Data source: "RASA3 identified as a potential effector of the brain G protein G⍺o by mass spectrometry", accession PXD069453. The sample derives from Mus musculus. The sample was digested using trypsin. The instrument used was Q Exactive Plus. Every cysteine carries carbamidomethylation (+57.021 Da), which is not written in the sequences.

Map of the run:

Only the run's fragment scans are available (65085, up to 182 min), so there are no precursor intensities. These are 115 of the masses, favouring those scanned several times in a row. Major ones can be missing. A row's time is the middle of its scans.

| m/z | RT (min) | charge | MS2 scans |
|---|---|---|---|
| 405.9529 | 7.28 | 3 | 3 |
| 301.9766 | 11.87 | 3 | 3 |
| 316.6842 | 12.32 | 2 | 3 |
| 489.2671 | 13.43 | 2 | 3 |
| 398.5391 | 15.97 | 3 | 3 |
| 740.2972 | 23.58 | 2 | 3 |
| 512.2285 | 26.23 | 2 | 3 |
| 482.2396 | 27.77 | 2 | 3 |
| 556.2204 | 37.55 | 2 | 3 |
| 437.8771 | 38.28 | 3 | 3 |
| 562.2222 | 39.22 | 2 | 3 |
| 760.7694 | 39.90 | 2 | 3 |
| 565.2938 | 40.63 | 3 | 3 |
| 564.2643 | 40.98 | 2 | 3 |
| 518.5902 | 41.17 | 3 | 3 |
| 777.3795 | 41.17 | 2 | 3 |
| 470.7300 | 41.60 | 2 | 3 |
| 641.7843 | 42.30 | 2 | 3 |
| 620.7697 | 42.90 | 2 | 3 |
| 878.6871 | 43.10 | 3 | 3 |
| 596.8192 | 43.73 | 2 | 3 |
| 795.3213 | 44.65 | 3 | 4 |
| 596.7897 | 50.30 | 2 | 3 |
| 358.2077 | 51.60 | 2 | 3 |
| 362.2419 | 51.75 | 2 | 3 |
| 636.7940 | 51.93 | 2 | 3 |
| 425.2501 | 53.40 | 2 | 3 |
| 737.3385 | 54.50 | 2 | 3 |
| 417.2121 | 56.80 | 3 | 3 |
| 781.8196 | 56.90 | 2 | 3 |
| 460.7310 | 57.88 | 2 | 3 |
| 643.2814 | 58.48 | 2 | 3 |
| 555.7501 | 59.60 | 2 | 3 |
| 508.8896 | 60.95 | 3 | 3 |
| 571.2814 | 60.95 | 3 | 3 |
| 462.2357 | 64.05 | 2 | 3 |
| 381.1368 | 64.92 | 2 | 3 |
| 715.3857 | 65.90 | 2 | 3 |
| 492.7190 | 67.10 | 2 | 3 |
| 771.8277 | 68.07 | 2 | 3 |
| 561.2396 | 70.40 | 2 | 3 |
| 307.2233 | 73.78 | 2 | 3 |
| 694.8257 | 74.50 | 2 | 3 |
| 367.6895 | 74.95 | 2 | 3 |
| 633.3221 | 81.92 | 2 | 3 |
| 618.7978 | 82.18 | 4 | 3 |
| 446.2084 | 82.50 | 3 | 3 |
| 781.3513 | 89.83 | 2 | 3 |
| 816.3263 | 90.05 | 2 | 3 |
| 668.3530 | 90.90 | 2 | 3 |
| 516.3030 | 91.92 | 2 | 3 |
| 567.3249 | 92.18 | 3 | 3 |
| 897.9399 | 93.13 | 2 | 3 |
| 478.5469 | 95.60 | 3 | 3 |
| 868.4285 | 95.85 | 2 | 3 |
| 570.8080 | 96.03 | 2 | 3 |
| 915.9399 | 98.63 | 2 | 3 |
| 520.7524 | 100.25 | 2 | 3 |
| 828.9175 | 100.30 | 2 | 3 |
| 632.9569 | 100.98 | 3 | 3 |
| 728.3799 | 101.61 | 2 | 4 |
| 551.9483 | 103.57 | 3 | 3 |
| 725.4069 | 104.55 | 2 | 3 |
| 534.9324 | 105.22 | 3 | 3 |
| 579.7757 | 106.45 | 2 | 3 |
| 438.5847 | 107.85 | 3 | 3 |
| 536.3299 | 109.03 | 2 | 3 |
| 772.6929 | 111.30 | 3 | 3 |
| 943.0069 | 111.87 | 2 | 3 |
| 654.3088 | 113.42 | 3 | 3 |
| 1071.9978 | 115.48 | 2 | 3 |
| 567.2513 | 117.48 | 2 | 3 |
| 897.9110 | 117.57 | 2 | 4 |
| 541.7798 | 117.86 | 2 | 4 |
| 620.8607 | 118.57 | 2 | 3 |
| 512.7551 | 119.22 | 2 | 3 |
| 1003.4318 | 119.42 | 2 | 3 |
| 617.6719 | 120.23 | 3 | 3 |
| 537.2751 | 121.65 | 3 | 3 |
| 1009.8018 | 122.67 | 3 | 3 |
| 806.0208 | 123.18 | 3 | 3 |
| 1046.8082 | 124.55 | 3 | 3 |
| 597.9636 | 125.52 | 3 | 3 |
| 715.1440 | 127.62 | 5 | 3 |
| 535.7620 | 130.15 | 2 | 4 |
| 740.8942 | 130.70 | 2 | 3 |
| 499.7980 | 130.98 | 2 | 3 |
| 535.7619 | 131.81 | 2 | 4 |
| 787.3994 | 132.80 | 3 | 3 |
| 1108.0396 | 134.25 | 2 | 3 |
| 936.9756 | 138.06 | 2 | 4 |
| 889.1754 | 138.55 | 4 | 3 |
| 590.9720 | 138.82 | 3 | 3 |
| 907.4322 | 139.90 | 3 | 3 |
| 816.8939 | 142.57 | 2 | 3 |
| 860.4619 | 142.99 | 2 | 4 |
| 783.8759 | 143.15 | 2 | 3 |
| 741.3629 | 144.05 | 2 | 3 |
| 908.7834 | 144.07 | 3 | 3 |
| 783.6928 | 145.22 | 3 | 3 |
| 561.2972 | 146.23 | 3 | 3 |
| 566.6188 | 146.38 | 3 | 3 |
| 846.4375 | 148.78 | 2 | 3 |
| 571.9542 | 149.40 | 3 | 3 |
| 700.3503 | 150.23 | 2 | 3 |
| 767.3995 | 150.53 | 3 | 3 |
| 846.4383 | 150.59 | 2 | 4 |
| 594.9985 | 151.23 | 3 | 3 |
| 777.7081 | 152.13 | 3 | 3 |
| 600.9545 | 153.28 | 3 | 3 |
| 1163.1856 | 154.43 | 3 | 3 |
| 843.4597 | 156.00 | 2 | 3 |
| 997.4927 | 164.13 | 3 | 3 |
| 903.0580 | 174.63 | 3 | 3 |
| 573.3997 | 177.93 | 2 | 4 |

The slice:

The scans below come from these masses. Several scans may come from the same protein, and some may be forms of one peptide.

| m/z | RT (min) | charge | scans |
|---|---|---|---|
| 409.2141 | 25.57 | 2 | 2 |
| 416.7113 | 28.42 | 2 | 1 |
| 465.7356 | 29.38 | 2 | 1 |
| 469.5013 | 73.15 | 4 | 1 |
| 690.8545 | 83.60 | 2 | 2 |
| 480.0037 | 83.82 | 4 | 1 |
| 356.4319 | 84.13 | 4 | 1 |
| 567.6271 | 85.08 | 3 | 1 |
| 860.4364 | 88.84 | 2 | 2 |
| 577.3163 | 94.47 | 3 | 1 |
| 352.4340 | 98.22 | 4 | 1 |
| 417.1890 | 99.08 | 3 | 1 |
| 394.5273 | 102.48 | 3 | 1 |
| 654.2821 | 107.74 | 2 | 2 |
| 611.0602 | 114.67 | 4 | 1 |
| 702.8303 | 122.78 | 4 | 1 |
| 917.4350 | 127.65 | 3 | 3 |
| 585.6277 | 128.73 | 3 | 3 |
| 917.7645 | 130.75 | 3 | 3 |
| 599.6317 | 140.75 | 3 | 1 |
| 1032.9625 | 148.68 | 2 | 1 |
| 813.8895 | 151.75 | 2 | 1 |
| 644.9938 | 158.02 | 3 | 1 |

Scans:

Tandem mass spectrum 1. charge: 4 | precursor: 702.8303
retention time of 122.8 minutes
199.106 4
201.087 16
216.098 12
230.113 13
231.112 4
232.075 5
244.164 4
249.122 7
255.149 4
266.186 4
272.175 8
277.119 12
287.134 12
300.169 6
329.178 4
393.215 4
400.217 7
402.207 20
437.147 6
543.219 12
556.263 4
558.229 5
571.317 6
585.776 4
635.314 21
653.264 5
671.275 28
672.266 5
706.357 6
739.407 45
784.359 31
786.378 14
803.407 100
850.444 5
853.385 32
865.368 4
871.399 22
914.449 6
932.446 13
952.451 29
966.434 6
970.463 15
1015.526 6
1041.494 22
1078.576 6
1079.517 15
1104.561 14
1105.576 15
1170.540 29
Fragment annotation: 393.22 y3, 635.31 y5, 706.36 y6, 803.41 y7, 402.21 y7 2+, 932.45 y8, 1079.52 y9, 277.12 b2, 543.22 b4, 671.28 b5, 784.36 b6, 871.40 b7, 970.46 b8, 1041.49 b9, 1170.54 b10, 585.78 b10 2+, 571.32 y5-CH4SO, 739.41 y7-CH4SO, 786.38 y7-NH3, 914.45 y8-H2O, 1015.53 y9-CH4SO, 653.26 b5-H2O, 853.39 b7-H2O, 952.45 b8-H2O, 249.12 a2, 201.09 internal AE, 216.10 internal TN, 232.08 internal AC, 287.13 internal TNA, 329.18 internal QLS, 400.22 internal ITNA, 437.15 internal CFE, 558.23 internal YHEQ
Top hit: (ac)-AYHEQLSVAEITNACFEPANQM(ox)VK
Assignment confidence: 90%

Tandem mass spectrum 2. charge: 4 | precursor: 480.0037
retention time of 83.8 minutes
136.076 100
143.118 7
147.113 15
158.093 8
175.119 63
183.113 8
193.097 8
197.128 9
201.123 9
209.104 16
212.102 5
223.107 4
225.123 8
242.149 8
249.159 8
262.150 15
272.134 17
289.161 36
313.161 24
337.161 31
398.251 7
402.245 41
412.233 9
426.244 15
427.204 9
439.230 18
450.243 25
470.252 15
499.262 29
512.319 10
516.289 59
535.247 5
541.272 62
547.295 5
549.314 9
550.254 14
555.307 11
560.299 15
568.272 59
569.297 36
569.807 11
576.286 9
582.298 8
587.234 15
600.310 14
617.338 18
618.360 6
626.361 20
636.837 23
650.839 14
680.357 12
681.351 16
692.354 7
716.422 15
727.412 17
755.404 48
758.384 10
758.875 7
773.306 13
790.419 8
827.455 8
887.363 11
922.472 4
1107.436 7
Fragment annotation: 175.12 y1, 289.16 y2, 402.25 y3, 516.29 y4, 617.34 y5, 313.16 b2, 426.24 b3, 541.27 b4, 470.25 b7 2+, 569.30 b9 2+, 650.84 b10 2+, 758.38 b12 2+, 158.09 y1-NH3, 272.13 y2-NH3, 499.26 y4-NH3, 600.31 y5-NH3, 680.36 y11-NH3 2+, 922.47 b7-NH3, 560.30 b9-H2O 2+, 692.35 b11-H2O 2+, 398.25 a3, 136.08 imm(Y)
Top hit: (ac)-RNLDIERPTYTNLNR
Assignment confidence: 85%

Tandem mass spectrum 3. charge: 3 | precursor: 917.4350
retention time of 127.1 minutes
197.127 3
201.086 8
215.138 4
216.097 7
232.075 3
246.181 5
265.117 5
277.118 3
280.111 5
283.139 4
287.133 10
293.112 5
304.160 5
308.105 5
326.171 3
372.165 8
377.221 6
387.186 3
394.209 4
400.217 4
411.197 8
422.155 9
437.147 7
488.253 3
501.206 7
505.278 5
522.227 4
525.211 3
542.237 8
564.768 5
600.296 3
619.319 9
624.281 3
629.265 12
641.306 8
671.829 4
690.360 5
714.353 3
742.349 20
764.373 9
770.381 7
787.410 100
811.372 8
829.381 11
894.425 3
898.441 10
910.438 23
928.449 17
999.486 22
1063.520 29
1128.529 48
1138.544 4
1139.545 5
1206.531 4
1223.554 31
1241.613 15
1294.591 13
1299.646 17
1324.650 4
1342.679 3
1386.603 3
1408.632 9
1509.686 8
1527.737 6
Fragment annotation: 246.18 y2, 377.22 y3, 505.28 y4, 619.32 y5, 690.36 y6, 787.41 y7, 394.21 y7 2+, 1063.52 y9, 1223.55 y10, 1294.59 y11, 1408.63 y12, 1509.69 y13, 372.17 b3, 501.21 b4, 629.27 b5, 742.35 b6, 829.38 b7, 928.45 b8, 999.49 b9, 1128.53 b10, 564.77 b10 2+, 1241.61 b11, 671.83 b12 2+, 1527.74 b14, 764.37 b14 2+, 488.25 y4-NH3, 770.38 y7-NH3, 898.44 y8-H2O, 1206.53 y10-NH3, 811.37 b7-H2O, 910.44 b8-H2O, 1324.65 b12-H2O, 714.35 a6, 197.13 internal IT-H2O, 201.09 internal AE, 215.14 internal IT, 216.10 internal TN, 232.08 internal AC, 277.12 internal FE, 280.11 internal CF-CO, 283.14 internal PAN, 287.13 internal TNA, 308.11 internal CF, 387.19 internal SVAE, 400.22 internal ITNA, 411.20 internal PANQ, 437.15 internal CFE, 542.24 internal PANQM, 641.31 internal PANQMV
Top hit: AYHEQLSVAEITNACFEPANQMVK
Assignment confidence: 99%

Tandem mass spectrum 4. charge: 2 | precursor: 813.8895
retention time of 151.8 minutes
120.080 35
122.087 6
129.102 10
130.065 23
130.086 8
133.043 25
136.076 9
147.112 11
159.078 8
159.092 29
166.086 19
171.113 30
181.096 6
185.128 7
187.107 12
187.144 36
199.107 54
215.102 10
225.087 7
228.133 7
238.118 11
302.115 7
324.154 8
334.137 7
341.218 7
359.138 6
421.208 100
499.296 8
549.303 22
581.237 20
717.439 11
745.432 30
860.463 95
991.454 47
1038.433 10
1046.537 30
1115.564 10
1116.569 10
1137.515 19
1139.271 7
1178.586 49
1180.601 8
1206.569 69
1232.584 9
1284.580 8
Fragment annotation: 166.09 y1, 324.15 y3, 421.21 y4, 581.24 y5, 499.30 b4, 745.43 b6, 860.46 b7, 1046.54 b8, 1206.57 b9, 717.44 a6, 171.11 internal PT-CO, 181.10 internal PT-H2O, 187.11 internal VD-CO, 199.11 internal PT, 215.10 internal VD, 302.12 internal DW, 359.14 internal CPT, 120.08 imm(F), 133.04 imm(C(cam)), 159.09 imm(W)
Top hit: RTIQFVDWCPTGF
Assignment confidence: 99%

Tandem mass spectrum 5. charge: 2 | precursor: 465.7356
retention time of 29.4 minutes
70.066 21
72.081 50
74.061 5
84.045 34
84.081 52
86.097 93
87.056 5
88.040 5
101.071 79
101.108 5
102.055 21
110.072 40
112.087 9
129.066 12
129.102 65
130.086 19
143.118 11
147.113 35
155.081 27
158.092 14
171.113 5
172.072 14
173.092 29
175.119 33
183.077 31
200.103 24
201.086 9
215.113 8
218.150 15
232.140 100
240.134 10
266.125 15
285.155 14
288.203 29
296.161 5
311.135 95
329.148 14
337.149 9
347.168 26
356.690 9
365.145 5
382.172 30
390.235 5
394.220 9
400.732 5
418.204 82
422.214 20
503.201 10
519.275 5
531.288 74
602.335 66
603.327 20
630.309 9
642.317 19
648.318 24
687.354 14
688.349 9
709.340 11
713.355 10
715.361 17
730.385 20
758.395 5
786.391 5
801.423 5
Fragment annotation: 175.12 y1, 232.14 y2, 347.17 y3, 418.20 y4, 531.29 y5, 730.39 y7, 801.42 y8, 201.09 b2, 329.15 b3, 158.09 y1-NH3, 215.11 y2-NH3, 713.36 y7-NH3, 356.69 y7-H2O 2+, 183.08 b2-H2O, 311.14 b3-H2O, 382.17 b4-H2O, 102.06 a1, 173.09 a2, 200.10 internal AQ, 84.05 imm(E-H2O), 86.10 imm(L/I), 88.04 imm(D), 101.07 imm(Q), 112.09 imm(R-NH3)
Top hit: EAQALADGR
Assignment confidence: 99%

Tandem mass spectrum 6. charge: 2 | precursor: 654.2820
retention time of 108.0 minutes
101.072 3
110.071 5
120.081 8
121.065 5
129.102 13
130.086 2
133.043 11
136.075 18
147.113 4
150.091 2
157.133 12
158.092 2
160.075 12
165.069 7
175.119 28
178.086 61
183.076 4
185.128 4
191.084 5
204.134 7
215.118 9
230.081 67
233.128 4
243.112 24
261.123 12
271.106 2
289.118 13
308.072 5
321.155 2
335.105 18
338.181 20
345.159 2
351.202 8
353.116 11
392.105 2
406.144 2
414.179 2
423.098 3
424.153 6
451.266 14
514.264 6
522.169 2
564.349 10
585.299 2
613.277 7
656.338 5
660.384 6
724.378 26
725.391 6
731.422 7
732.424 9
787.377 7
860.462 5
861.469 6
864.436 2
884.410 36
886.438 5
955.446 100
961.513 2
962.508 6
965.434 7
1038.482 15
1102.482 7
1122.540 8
Fragment annotation: 175.12 y1, 338.18 y2, 451.27 y3, 564.35 y4, 724.38 y5, 884.41 y6, 955.45 y7, 1102.48 y8, 353.12 b2, 424.15 b3, 158.09 y1-NH3, 321.16 y2-NH3, 1038.48 y8-CH4SO, 289.12 b2-CH4SO, 335.11 b2-H2O, 406.14 b3-H2O, 178.09 a1, 392.11 internal ACC, 133.04 imm(C(cam)), 136.08 imm(Y)
Top hit: (ac)-YM(ox)ACCLLYR
Assignment confidence: 85%

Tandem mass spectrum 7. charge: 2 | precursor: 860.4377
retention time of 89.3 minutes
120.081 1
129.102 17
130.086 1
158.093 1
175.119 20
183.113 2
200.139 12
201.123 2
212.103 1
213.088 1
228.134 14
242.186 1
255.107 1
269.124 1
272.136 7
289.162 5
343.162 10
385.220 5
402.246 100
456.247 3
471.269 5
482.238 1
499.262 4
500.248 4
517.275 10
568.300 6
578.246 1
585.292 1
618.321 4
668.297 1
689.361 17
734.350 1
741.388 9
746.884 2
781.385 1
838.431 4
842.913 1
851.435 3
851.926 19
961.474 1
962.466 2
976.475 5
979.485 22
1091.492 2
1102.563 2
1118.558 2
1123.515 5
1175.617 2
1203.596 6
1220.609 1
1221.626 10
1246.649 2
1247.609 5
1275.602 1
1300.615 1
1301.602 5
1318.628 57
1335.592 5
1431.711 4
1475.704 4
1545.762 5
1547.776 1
Compared with scan 2, this peptide measures about 197.12 Da lighter. Shared peaks include that scan's y1, y2 and y3.
Fragment annotation: 175.12 y1, 289.16 y2, 402.25 y3, 517.28 y4, 618.32 y5, 781.39 y6, 979.49 y8, 568.30 y9 2+, 689.36 y11 2+, 228.13 b2, 343.16 b3, 456.25 b4, 585.29 b5, 741.39 b6, 1102.56 b9, 1203.60 b10, 1318.63 b11, 1431.71 b12, 1545.76 b13, 158.09 y1-NH3, 272.14 y2-NH3, 385.22 y3-NH3, 499.26 y4-H2O, 500.25 y4-NH3, 961.47 y8-H2O, 962.47 y8-NH3, 1118.56 y9-NH3, 1247.61 y10-NH3, 1475.70 y12-NH3, 1300.62 b11-H2O, 1301.60 b11-NH3, 200.14 a2, 851.44 precursor-H2O 2+, 851.93 precursor-NH3 2+, 578.25 internal PTYTN(deam)
Top hit: NLDIERPTYTN(deam)LNR
Assignment confidence: 99%

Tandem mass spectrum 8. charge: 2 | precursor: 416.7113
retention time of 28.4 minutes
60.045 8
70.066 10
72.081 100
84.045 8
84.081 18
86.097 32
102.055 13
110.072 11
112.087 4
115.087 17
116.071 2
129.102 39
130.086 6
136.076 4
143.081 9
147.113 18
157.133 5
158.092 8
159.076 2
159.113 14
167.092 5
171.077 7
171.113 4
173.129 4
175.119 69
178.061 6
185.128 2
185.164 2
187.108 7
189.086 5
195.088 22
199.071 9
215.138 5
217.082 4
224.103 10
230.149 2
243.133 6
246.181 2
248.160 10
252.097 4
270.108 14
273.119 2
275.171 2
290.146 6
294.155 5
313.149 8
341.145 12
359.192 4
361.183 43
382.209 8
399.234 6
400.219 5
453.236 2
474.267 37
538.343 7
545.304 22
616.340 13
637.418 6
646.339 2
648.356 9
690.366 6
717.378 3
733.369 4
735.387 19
Fragment annotation: 175.12 y1, 290.15 y2, 361.18 y3, 474.27 y4, 545.30 y5, 616.34 y6, 217.08 b2, 158.09 y1-NH3, 273.12 y2-NH3, 199.07 b2-H2O, 270.11 b3-H2O, 341.15 b4-H2O, 102.06 a1, 189.09 a2, 60.05 imm(S), 84.05 imm(E-H2O), 86.10 imm(L/I), 112.09 imm(R-NH3)
Top hit: ESAALADR
Assignment confidence: 99%

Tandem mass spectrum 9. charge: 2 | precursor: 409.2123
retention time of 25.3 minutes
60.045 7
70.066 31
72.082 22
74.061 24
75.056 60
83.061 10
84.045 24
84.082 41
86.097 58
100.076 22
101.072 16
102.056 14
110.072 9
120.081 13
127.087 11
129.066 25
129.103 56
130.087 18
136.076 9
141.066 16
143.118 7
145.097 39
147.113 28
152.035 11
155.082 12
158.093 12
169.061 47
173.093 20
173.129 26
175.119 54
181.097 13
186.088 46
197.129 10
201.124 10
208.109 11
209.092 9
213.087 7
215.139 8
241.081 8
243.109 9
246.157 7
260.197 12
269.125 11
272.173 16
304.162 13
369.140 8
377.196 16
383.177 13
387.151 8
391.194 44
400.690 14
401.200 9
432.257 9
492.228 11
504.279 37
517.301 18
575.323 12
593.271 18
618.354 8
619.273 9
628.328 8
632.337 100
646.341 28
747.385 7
Fragment annotation: 175.12 y1, 304.16 y2, 391.19 y3, 504.28 y4, 632.34 y6, 186.09 b2, 243.11 b3, 169.06 b2-NH3, 158.09 a2, 60.05 imm(S), 84.05 imm(E-H2O), 86.10 imm(L/I), 101.07 imm(Q), 102.06 imm(E)
Top hit: GQGALSER
Assignment confidence: 99%

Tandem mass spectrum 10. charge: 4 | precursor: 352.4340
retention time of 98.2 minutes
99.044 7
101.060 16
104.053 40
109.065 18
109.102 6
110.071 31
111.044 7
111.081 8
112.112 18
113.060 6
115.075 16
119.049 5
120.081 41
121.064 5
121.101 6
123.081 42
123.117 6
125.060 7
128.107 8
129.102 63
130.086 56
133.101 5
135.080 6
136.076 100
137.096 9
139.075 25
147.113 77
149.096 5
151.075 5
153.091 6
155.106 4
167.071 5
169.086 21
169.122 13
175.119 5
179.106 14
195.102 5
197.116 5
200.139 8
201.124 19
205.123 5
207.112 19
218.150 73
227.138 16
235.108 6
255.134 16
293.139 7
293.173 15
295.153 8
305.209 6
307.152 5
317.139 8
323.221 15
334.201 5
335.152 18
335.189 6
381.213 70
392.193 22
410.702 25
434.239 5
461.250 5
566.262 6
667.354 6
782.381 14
Fragment annotation: 147.11 y1, 218.15 y2, 381.21 y3, 255.13 b2, 392.19 b3, 667.35 b5, 782.38 b6, 129.10 y1-H2O, 130.09 y1-NH3, 200.14 y2-H2O, 201.12 y2-NH3, 112.11 a1, 227.14 a2, 207.11 internal YA-CO, 235.11 internal YA, 104.05 imm(M), 110.07 imm(H), 120.08 imm(F), 136.08 imm(Y)
Top hit: (+26)-LDHKFDLMYAK
Assignment confidence: 90%

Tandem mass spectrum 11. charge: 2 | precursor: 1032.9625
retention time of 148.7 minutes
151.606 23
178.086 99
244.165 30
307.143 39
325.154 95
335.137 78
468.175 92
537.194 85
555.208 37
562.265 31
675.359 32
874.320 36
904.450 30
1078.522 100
Fragment annotation: 244.17 y2, 562.27 y5, 675.36 y6, 904.45 y9, 1078.52 y11, 468.18 b3, 555.21 b4, 874.32 b7, 335.14 b2-H2O, 537.19 b4-H2O, 178.09 a1, 325.15 a2
Top hit: (ac)-YFDSFGDLSSASAIM(ox)GNPK
Assignment confidence: 40%

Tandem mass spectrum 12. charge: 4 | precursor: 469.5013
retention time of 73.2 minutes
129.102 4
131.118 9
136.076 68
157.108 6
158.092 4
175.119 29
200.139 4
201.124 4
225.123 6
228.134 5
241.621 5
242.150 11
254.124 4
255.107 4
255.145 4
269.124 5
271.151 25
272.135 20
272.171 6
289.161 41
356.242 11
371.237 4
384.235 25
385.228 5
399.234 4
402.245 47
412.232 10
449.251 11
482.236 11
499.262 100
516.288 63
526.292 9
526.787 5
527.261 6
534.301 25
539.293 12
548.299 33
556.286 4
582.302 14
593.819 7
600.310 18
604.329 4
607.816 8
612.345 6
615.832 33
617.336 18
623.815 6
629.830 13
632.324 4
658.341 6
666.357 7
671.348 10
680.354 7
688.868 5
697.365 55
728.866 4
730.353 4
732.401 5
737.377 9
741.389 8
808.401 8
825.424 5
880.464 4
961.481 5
Relative to scan 2, this peptide measures about 42.01 Da lighter. Recurring here: scan 2's y1, y2, y3, y4 and y5. Moved by the same mass, divided by the ion's charge: that scan's b2 to 271.15, b3 to 384.24, b4 to 499.26, b7 2+ to 449.25, b9 2+ to 548.30.
Fragment annotation: 175.12 y1, 289.16 y2, 402.25 y3, 516.29 y4, 617.34 y5, 632.32 y10 2+, 688.87 y11 2+, 271.15 b2, 384.24 b3, 499.26 b4, 612.35 b5, 741.39 b6, 449.25 b7 2+, 548.30 b9 2+, 629.83 b10 2+, 680.35 b11 2+, 737.38 b12 2+, 157.11 y1-H2O, 158.09 y1-NH3, 272.14 y2-NH3, 600.31 y5-NH3, 961.48 y8-NH3, 623.82 y10-NH3 2+, 254.12 b2-NH3, 482.24 b4-NH3, 241.62 b4-NH3 2+, 880.46 b7-NH3, 539.29 b9-H2O 2+, 671.35 b11-H2O 2+, 728.87 b12-NH3 2+, 356.24 a3, 200.14 internal NL-CO, 228.13 internal NL, 399.23 internal IER, 136.08 imm(Y)
Top hit: RNLDIERPTYTNLNR
Assignment confidence: 99%

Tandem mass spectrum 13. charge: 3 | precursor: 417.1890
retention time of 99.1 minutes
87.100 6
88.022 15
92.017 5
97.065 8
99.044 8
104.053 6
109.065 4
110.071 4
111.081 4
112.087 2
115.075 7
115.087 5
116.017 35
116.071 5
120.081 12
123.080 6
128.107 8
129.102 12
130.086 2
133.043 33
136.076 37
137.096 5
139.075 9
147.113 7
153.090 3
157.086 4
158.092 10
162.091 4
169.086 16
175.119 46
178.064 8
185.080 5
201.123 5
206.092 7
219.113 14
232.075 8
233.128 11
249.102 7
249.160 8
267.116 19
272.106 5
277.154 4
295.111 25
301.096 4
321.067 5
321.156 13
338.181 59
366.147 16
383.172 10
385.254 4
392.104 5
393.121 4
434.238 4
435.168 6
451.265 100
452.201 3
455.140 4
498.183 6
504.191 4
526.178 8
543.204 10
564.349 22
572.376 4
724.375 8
Relative to scan 6, this peptide measures about 58.00 Da lighter. Recurring here: that scan's y1, y2, y3, y4 and y5. Shifted by that mass: scan 6's b2 to 295.11, b3 to 366.15.
Fragment annotation: 175.12 y1, 338.18 y2, 451.27 y3, 564.35 y4, 724.38 y5, 295.11 b2, 366.15 b3, 526.18 b4, 158.09 y1-NH3, 321.16 y2-NH3, 434.24 y3-NH3, 267.12 a2, 498.18 a4, 232.08 internal AC, 249.16 internal LY-CO, 277.15 internal LY, 321.07 internal CC, 392.10 internal ACC, 104.05 imm(M), 112.09 imm(R-NH3), 133.04 imm(C(cam)), 136.08 imm(Y)
Top hit: YMACCLLYR
Assignment confidence: 99%

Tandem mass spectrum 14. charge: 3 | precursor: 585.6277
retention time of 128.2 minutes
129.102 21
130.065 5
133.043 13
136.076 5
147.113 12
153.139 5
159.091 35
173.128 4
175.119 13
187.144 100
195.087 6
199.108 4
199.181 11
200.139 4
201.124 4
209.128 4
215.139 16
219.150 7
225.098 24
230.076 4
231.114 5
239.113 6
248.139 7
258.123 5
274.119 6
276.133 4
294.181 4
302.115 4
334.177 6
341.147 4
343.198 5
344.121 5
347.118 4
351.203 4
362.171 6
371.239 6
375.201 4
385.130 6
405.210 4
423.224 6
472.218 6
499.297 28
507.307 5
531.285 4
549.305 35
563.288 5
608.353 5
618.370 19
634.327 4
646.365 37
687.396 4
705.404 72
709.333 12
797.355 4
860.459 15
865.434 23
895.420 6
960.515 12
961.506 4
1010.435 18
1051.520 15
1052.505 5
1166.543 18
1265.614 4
Compared with scan 4, the neutral mass is about 128.10 Da heavier. Recurring here: that scan's b4 and b7. Shifted by that mass: scan 4's y1 to 294.18 (y2 here), y4 to 549.31 (y5 here), y5 to 709.33 (y6 here).
Fragment annotation: 147.11 y1, 294.18 y2, 351.20 y3, 549.31 y5, 709.33 y6, 895.42 y7, 1010.44 y8, 371.24 b3, 499.30 b4, 646.37 b5, 860.46 b7, 129.10 y1-H2O, 334.18 y3-NH3, 531.29 y5-H2O, 618.37 a5, 343.20 internal TIQ, 362.17 internal FVD, 375.20 internal QFV, 133.04 imm(C(cam)), 159.09 imm(W)
Top hit: RTIQFVDWCPTGFK
Assignment confidence: 99%

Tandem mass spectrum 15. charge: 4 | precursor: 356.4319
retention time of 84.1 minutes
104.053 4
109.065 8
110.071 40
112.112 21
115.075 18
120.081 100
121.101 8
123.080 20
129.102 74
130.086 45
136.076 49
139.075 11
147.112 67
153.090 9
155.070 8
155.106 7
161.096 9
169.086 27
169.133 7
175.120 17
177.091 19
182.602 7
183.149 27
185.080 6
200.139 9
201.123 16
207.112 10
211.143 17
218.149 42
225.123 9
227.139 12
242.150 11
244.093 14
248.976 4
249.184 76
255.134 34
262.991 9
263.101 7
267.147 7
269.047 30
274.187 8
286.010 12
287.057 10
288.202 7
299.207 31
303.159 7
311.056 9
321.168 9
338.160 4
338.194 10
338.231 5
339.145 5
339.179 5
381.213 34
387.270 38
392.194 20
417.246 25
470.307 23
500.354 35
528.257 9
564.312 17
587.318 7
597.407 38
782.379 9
Compared with scan 10, the neutral mass is about 15.99 Da heavier. Recurring here: scan 10's b2, b3, b6, y1, y2 and y3.
Fragment annotation: 147.11 y1, 218.15 y2, 381.21 y3, 528.26 y4, 321.17 y5 2+, 255.13 b2, 392.19 b3, 782.38 b6, 129.10 y1-H2O, 130.09 y1-NH3, 200.14 y2-H2O, 201.12 y2-NH3, 112.11 a1, 227.14 a2, 104.05 imm(M), 110.07 imm(H), 120.08 imm(F), 136.08 imm(Y)
Top hit: (+26)-LDHKFDLM(ox)YAK
Assignment confidence: 90%

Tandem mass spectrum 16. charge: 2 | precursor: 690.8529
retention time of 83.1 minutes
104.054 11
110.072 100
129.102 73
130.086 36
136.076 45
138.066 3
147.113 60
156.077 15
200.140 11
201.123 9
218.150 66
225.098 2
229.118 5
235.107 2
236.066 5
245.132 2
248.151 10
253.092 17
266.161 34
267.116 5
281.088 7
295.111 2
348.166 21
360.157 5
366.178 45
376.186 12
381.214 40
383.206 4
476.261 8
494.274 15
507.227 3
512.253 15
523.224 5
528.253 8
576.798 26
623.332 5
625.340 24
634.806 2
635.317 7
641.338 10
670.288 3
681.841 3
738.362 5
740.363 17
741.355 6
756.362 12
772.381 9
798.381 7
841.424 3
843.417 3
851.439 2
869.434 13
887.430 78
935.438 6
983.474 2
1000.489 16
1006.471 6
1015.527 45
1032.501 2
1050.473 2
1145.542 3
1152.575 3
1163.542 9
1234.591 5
Relative to scan 10, the neutral mass is about 26.02 Da lighter. Shared peaks include that scan's y1, y2 and y3. Shifted by that mass: that scan's b2 to 229.12, b3 to 366.18, b5 to 641.34, b6 to 756.36.
Fragment annotation: 147.11 y1, 218.15 y2, 381.21 y3, 512.25 y4, 625.34 y5, 740.36 y6, 887.43 y7, 1015.53 y8, 1152.58 y9, 576.80 y9 2+, 229.12 b2, 366.18 b3, 494.27 b4, 641.34 b5, 756.36 b6, 1000.49 b8, 1163.54 b9, 1234.59 b10, 129.10 y1-H2O, 130.09 y1-NH3, 200.14 y2-H2O, 869.43 y7-H2O, 348.17 b3-H2O, 476.26 b4-H2O, 623.33 b5-H2O, 738.36 b6-H2O, 851.44 b7-H2O, 983.47 b8-NH3, 1145.54 b9-H2O, 201.12 a2, 681.84 precursor-H2O 2+, 225.10 internal DH-CO, 235.11 internal YA, 245.13 internal LM, 253.09 internal DH, 266.16 internal HK, 267.12 internal MY-CO, 295.11 internal MY, 360.16 internal DLM, 376.19 internal FDL, 507.23 internal FDLM, 523.22 internal DLMY, 528.25 internal DHKF, 104.05 imm(M), 110.07 imm(H), 136.08 imm(Y)
Top hit: LDHKFDLMYAK
Assignment confidence: 99%

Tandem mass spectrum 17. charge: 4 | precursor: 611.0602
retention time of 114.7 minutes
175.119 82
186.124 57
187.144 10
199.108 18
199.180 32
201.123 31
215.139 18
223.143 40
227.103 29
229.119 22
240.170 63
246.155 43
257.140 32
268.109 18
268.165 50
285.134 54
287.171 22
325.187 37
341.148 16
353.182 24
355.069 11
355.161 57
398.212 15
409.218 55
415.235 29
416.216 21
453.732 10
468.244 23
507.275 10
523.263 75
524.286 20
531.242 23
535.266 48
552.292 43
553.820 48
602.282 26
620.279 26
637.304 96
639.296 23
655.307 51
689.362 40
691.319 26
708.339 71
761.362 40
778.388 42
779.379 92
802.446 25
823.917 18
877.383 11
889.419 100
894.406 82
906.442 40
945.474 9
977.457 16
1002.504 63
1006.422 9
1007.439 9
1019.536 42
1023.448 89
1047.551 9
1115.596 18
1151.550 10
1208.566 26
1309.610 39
Fragment annotation: 175.12 y1, 246.16 y2, 409.22 y3, 523.26 y4, 637.30 y5, 708.34 y6, 779.38 y7, 894.41 y8, 1023.45 y9, 1151.55 y10, 1208.57 y11, 1309.61 y12, 655.31 y12 2+, 945.47 y17 2+, 268.17 b2, 415.24 b3, 552.29 b4, 778.39 b6, 906.44 b7, 453.73 b7 2+, 1019.54 b8, 620.28 y5-NH3, 691.32 y6-NH3, 877.38 y8-NH3, 1006.42 y9-NH3, 823.92 y15-NH3 2+, 398.21 b3-NH3, 535.27 b4-NH3, 761.36 b6-NH3, 889.42 b7-NH3, 1002.50 b8-NH3, 1115.60 b9-NH3, 240.17 a2, 186.12 internal GK, 187.14 internal IT-CO, 199.11 internal PE-CO, 215.14 internal IT, 227.10 internal PE, 257.14 internal FH-CO, 285.13 internal FH, 287.17 internal TGK, 355.16 internal PEQ, 416.22 internal TGKE, 468.24 internal PEQL
Top hit: (+26)-QLFHPEQLITGKEDAANNYAR
Assignment confidence: 90%

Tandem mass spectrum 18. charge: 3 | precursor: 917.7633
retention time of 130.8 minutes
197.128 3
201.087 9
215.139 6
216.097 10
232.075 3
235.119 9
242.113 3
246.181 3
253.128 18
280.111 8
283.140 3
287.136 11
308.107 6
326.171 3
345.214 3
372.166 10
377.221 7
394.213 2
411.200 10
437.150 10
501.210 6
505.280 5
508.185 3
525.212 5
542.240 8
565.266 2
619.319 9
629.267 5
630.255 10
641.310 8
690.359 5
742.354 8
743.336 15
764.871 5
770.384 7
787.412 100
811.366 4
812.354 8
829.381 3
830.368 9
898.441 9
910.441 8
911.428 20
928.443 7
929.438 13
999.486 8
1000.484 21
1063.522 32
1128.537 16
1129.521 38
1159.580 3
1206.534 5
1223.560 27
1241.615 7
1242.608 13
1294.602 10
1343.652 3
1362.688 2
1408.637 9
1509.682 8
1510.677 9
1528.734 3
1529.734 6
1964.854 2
Relative to scan 3, this peptide measures about 0.98 Da heavier. Shared peaks include that scan's y6, y7, y7 2+, y9, y10, y11, y12 and y13. Shifted by that mass: that scan's b5 to 630.26, b6 to 743.34, b7 to 830.37, b8 to 929.44, b9 to 1000.48.
Fragment annotation: 246.18 y2, 377.22 y3, 505.28 y4, 619.32 y5, 690.36 y6, 787.41 y7, 394.21 y7 2+, 1063.52 y9, 1223.56 y10, 1294.60 y11, 1408.64 y12, 1509.68 y13, 372.17 b3, 501.21 b4, 630.26 b5, 743.34 b6, 830.37 b7, 929.44 b8, 1000.48 b9, 1129.52 b10, 565.27 b10 2+, 1242.61 b11, 1343.65 b12, 1528.73 b14, 764.87 b14 2+, 1964.85 b17, 770.38 y7-NH3, 898.44 y8-H2O, 1206.53 y10-NH3, 812.35 b7-H2O, 911.43 b8-H2O, 197.13 internal IT-H2O, 201.09 internal AE, 215.14 internal IT, 216.10 internal TN, 232.08 internal AC, 280.11 internal CF-CO, 283.14 internal PAN, 287.14 internal TNA, 308.11 internal CF, 411.20 internal PANQ, 437.15 internal CFE, 508.19 internal ACFE, 542.24 internal PANQM, 641.31 internal PANQMV, 1510.68 y13 iso1
Top hit: AYHEQ(deam)LSVAEITNACFEPANQMVK
Assignment confidence: 95%

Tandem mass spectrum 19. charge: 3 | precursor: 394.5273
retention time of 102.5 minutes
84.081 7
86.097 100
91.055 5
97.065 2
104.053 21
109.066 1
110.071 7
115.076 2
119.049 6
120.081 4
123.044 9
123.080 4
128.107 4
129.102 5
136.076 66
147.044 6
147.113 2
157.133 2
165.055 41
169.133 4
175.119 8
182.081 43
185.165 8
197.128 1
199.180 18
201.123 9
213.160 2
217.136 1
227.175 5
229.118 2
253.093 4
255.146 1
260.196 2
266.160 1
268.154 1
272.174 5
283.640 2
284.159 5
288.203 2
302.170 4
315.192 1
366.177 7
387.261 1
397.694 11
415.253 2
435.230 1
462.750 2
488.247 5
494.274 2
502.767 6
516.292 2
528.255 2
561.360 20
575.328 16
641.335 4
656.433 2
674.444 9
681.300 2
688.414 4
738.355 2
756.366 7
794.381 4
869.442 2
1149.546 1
Against scan 16, this peptide measures about 199.13 Da lighter. Shared peaks include that scan's b2, b3, b4, b5 and b6. Moved by the same mass: that scan's y3 to 182.08 (y1 here).
Fragment annotation: 182.08 y1, 229.12 b2, 366.18 b3, 494.27 b4, 641.34 b5, 756.37 b6, 869.44 b7, 435.23 b7 2+, 738.36 b6-H2O, 201.12 a2, 253.09 internal DH, 266.16 internal HK, 528.26 internal DHKF, 84.08 imm(K-NH3), 86.10 imm(L/I), 104.05 imm(M), 110.07 imm(H), 120.08 imm(F), 136.08 imm(Y)
Top hit: LDHKFDLMY
Assignment confidence: 99%

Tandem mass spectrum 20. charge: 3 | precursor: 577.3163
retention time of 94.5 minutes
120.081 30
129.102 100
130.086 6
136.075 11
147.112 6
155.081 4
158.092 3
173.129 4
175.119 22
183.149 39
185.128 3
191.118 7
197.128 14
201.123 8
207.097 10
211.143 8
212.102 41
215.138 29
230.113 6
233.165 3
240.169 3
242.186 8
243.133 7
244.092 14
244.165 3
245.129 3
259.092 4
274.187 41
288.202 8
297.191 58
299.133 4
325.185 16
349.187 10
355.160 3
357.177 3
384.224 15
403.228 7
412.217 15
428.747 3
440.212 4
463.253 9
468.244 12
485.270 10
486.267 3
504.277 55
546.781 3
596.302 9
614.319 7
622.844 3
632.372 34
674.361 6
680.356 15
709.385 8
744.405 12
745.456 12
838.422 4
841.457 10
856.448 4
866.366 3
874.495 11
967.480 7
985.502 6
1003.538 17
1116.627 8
Fragment annotation: 175.12 y1, 274.19 y2, 403.23 y3, 504.28 y4, 632.37 y5, 745.46 y6, 874.50 y7, 1003.54 y8, 1116.63 y9, 622.84 y10 2+, 680.36 y11 2+, 744.41 y12 2+, 243.13 b2, 614.32 b5, 856.45 b7, 158.09 y1-NH3, 486.27 y4-H2O, 428.75 y7-H2O 2+, 468.24 b4-H2O, 596.30 b5-H2O, 709.39 b6-H2O, 838.42 b7-H2O, 967.48 b8-H2O, 215.14 a2, 357.18 internal DQI, 485.27 internal LKDQ
Top hit: ELKDQIEELKTEVR
Assignment confidence: 99%

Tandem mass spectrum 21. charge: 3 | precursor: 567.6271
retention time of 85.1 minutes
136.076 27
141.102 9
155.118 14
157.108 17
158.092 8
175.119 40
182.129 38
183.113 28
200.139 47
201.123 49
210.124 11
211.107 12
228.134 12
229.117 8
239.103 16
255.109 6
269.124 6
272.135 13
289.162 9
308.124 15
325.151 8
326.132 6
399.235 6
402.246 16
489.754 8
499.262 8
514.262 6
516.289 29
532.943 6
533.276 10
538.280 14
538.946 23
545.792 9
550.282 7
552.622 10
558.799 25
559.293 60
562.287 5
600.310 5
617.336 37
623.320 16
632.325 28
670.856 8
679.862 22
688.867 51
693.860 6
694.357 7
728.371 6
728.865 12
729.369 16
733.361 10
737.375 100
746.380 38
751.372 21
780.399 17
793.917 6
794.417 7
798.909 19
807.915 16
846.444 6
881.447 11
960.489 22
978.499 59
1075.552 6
Fragment annotation: nothing assigned
Top hit: no peptide assigned

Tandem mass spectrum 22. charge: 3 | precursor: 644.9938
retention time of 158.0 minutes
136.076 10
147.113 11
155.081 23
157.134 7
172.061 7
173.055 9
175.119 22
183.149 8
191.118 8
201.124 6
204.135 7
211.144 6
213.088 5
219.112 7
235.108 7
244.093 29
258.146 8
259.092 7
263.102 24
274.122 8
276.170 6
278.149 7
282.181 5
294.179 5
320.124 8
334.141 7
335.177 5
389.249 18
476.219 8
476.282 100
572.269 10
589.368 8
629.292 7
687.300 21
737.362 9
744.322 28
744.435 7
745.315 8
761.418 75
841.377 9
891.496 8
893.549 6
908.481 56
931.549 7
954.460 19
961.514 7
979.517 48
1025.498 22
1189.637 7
Fragment annotation: 175.12 y1, 276.17 y2, 389.25 y3, 476.28 y4, 589.37 y5, 761.42 y7, 908.48 y8, 979.52 y9, 1189.64 y11, 155.08 b2, 629.29 b6, 744.32 b7, 841.38 b8, 954.46 b9, 1025.50 b10, 961.51 y9-H2O, 335.18 b4-H2O, 173.06 internal DG, 183.15 internal PL-CO, 191.12 internal AF-CO, 201.12 internal LS, 211.14 internal PL, 213.09 internal DP, 219.11 internal AF, 235.11 internal FD-CO, 258.15 internal GLS, 263.10 internal FD, 282.18 internal PLA, 320.12 internal FDG, 334.14 internal AFD, 572.27 internal PPTFE, 687.30 internal PPTFED
Top hit: GPPTFEDPLAFDGLSLTR
Assignment confidence: 99%

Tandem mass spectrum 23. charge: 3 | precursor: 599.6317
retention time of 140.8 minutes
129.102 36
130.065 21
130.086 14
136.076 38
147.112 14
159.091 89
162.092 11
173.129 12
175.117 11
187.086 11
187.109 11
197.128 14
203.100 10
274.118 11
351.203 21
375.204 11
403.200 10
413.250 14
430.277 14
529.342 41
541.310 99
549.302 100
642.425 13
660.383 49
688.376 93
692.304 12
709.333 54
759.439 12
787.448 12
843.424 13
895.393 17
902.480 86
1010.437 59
Relative to scan 14, this peptide measures about 42.01 Da heavier. The peaks in common include that scan's y1, y3, y5, y6 and y8. Moved by the same mass: scan 14's b3 to 413.25, b4 to 541.31, b5 to 688.38, b7 to 902.48.
Fragment annotation: 147.11 y1, 351.20 y3, 549.30 y5, 709.33 y6, 1010.44 y8, 413.25 b3, 541.31 b4, 688.38 b5, 787.45 b6, 902.48 b7, 129.10 y1-H2O, 130.09 y1-NH3, 692.30 y6-NH3, 660.38 a5, 375.20 internal QFV, 403.20 internal PTGF, 159.09 imm(W)
Top hit: (ac)-RTIQFVDWCPTGFK
Assignment confidence: 80%

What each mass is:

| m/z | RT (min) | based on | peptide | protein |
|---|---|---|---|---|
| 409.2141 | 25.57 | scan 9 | GQGALSER | Reep1 |
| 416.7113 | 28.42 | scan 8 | ESAALADR | Evi5l |
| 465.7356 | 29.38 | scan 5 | EAQALADGR | Evi5l |
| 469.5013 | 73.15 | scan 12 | RNLDIERPTYTNLNR | Tuba1a (or a close relative) |
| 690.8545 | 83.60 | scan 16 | LDHKFDLMYAK | Tuba1a (or a close relative) |
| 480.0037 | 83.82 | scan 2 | (ac)-RNLDIERPTYTNLNR | Tuba1a (or a close relative) |
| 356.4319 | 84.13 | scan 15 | (+26)-LDHKFDLM(ox)YAK | Tuba1a (or a close relative) |
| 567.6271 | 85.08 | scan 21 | unlabelled | - |
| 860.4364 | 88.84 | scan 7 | NLDIERPTYTN(deam)LNR | Tuba1a (or a close relative) |
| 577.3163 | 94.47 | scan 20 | ELKDQIEELKTEVR | Evi5l |
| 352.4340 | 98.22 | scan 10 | (+26)-LDHKFDLMYAK | Tuba1a (or a close relative) |
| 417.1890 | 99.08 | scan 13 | YMACCLLYR | Tuba1a (or a close relative) |
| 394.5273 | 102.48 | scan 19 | LDHKFDLMY | Tuba1a (or a close relative) |
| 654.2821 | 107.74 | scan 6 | (ac)-YM(ox)ACCLLYR | Tuba1a (or a close relative) |
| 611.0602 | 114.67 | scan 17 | (+26)-QLFHPEQLITGKEDAANNYAR | Tuba1a (or a close relative) |
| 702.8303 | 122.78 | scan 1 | (ac)-AYHEQLSVAEITNACFEPANQM(ox)VK | Tuba1a (or a close relative) |
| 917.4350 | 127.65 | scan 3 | AYHEQLSVAEITNACFEPANQMVK | Tuba1a (or a close relative) |
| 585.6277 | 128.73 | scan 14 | RTIQFVDWCPTGFK | Tuba1a (or a close relative) |
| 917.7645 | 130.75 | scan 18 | AYHEQ(deam)LSVAEITNACFEPANQMVK | Tuba1a (or a close relative) |
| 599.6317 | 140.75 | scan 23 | (ac)-RTIQFVDWCPTGFK (uncertain) | Tuba1a (or a close relative), if the peptide is right |
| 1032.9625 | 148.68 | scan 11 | (ac)-YFDSFGDLSSASAIM(ox)GNPK (only a guess) | Hbb-b2 (or a close relative), if the peptide is right |
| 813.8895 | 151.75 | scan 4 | RTIQFVDWCPTGF | Tuba1a (or a close relative) |
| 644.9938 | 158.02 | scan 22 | GPPTFEDPLAFDGLSLTR | Evi5l |

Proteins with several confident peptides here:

- Scans 1, 2, 3, 4, 6, 7, 10, 12, 13, 14, 15, 16, 17, 18 and 19: 9 peptides of Tubulin alpha-1A chain (Tuba1a, P68369). These scans cover residues 85-105, 215-229, 281-304, 312-320, 339-352 and 391-401 of its 451 residues. Each could also come from a close relative. Scan 23 may belong here too.
- Scans 5, 8, 20 and 22: 4 peptides of Ecotropic viral integration site 5 like (Evi5l, H3BKQ3). These scans cover residues 401-408, 580-588, 702-715 and 719-736 of its 808 residues.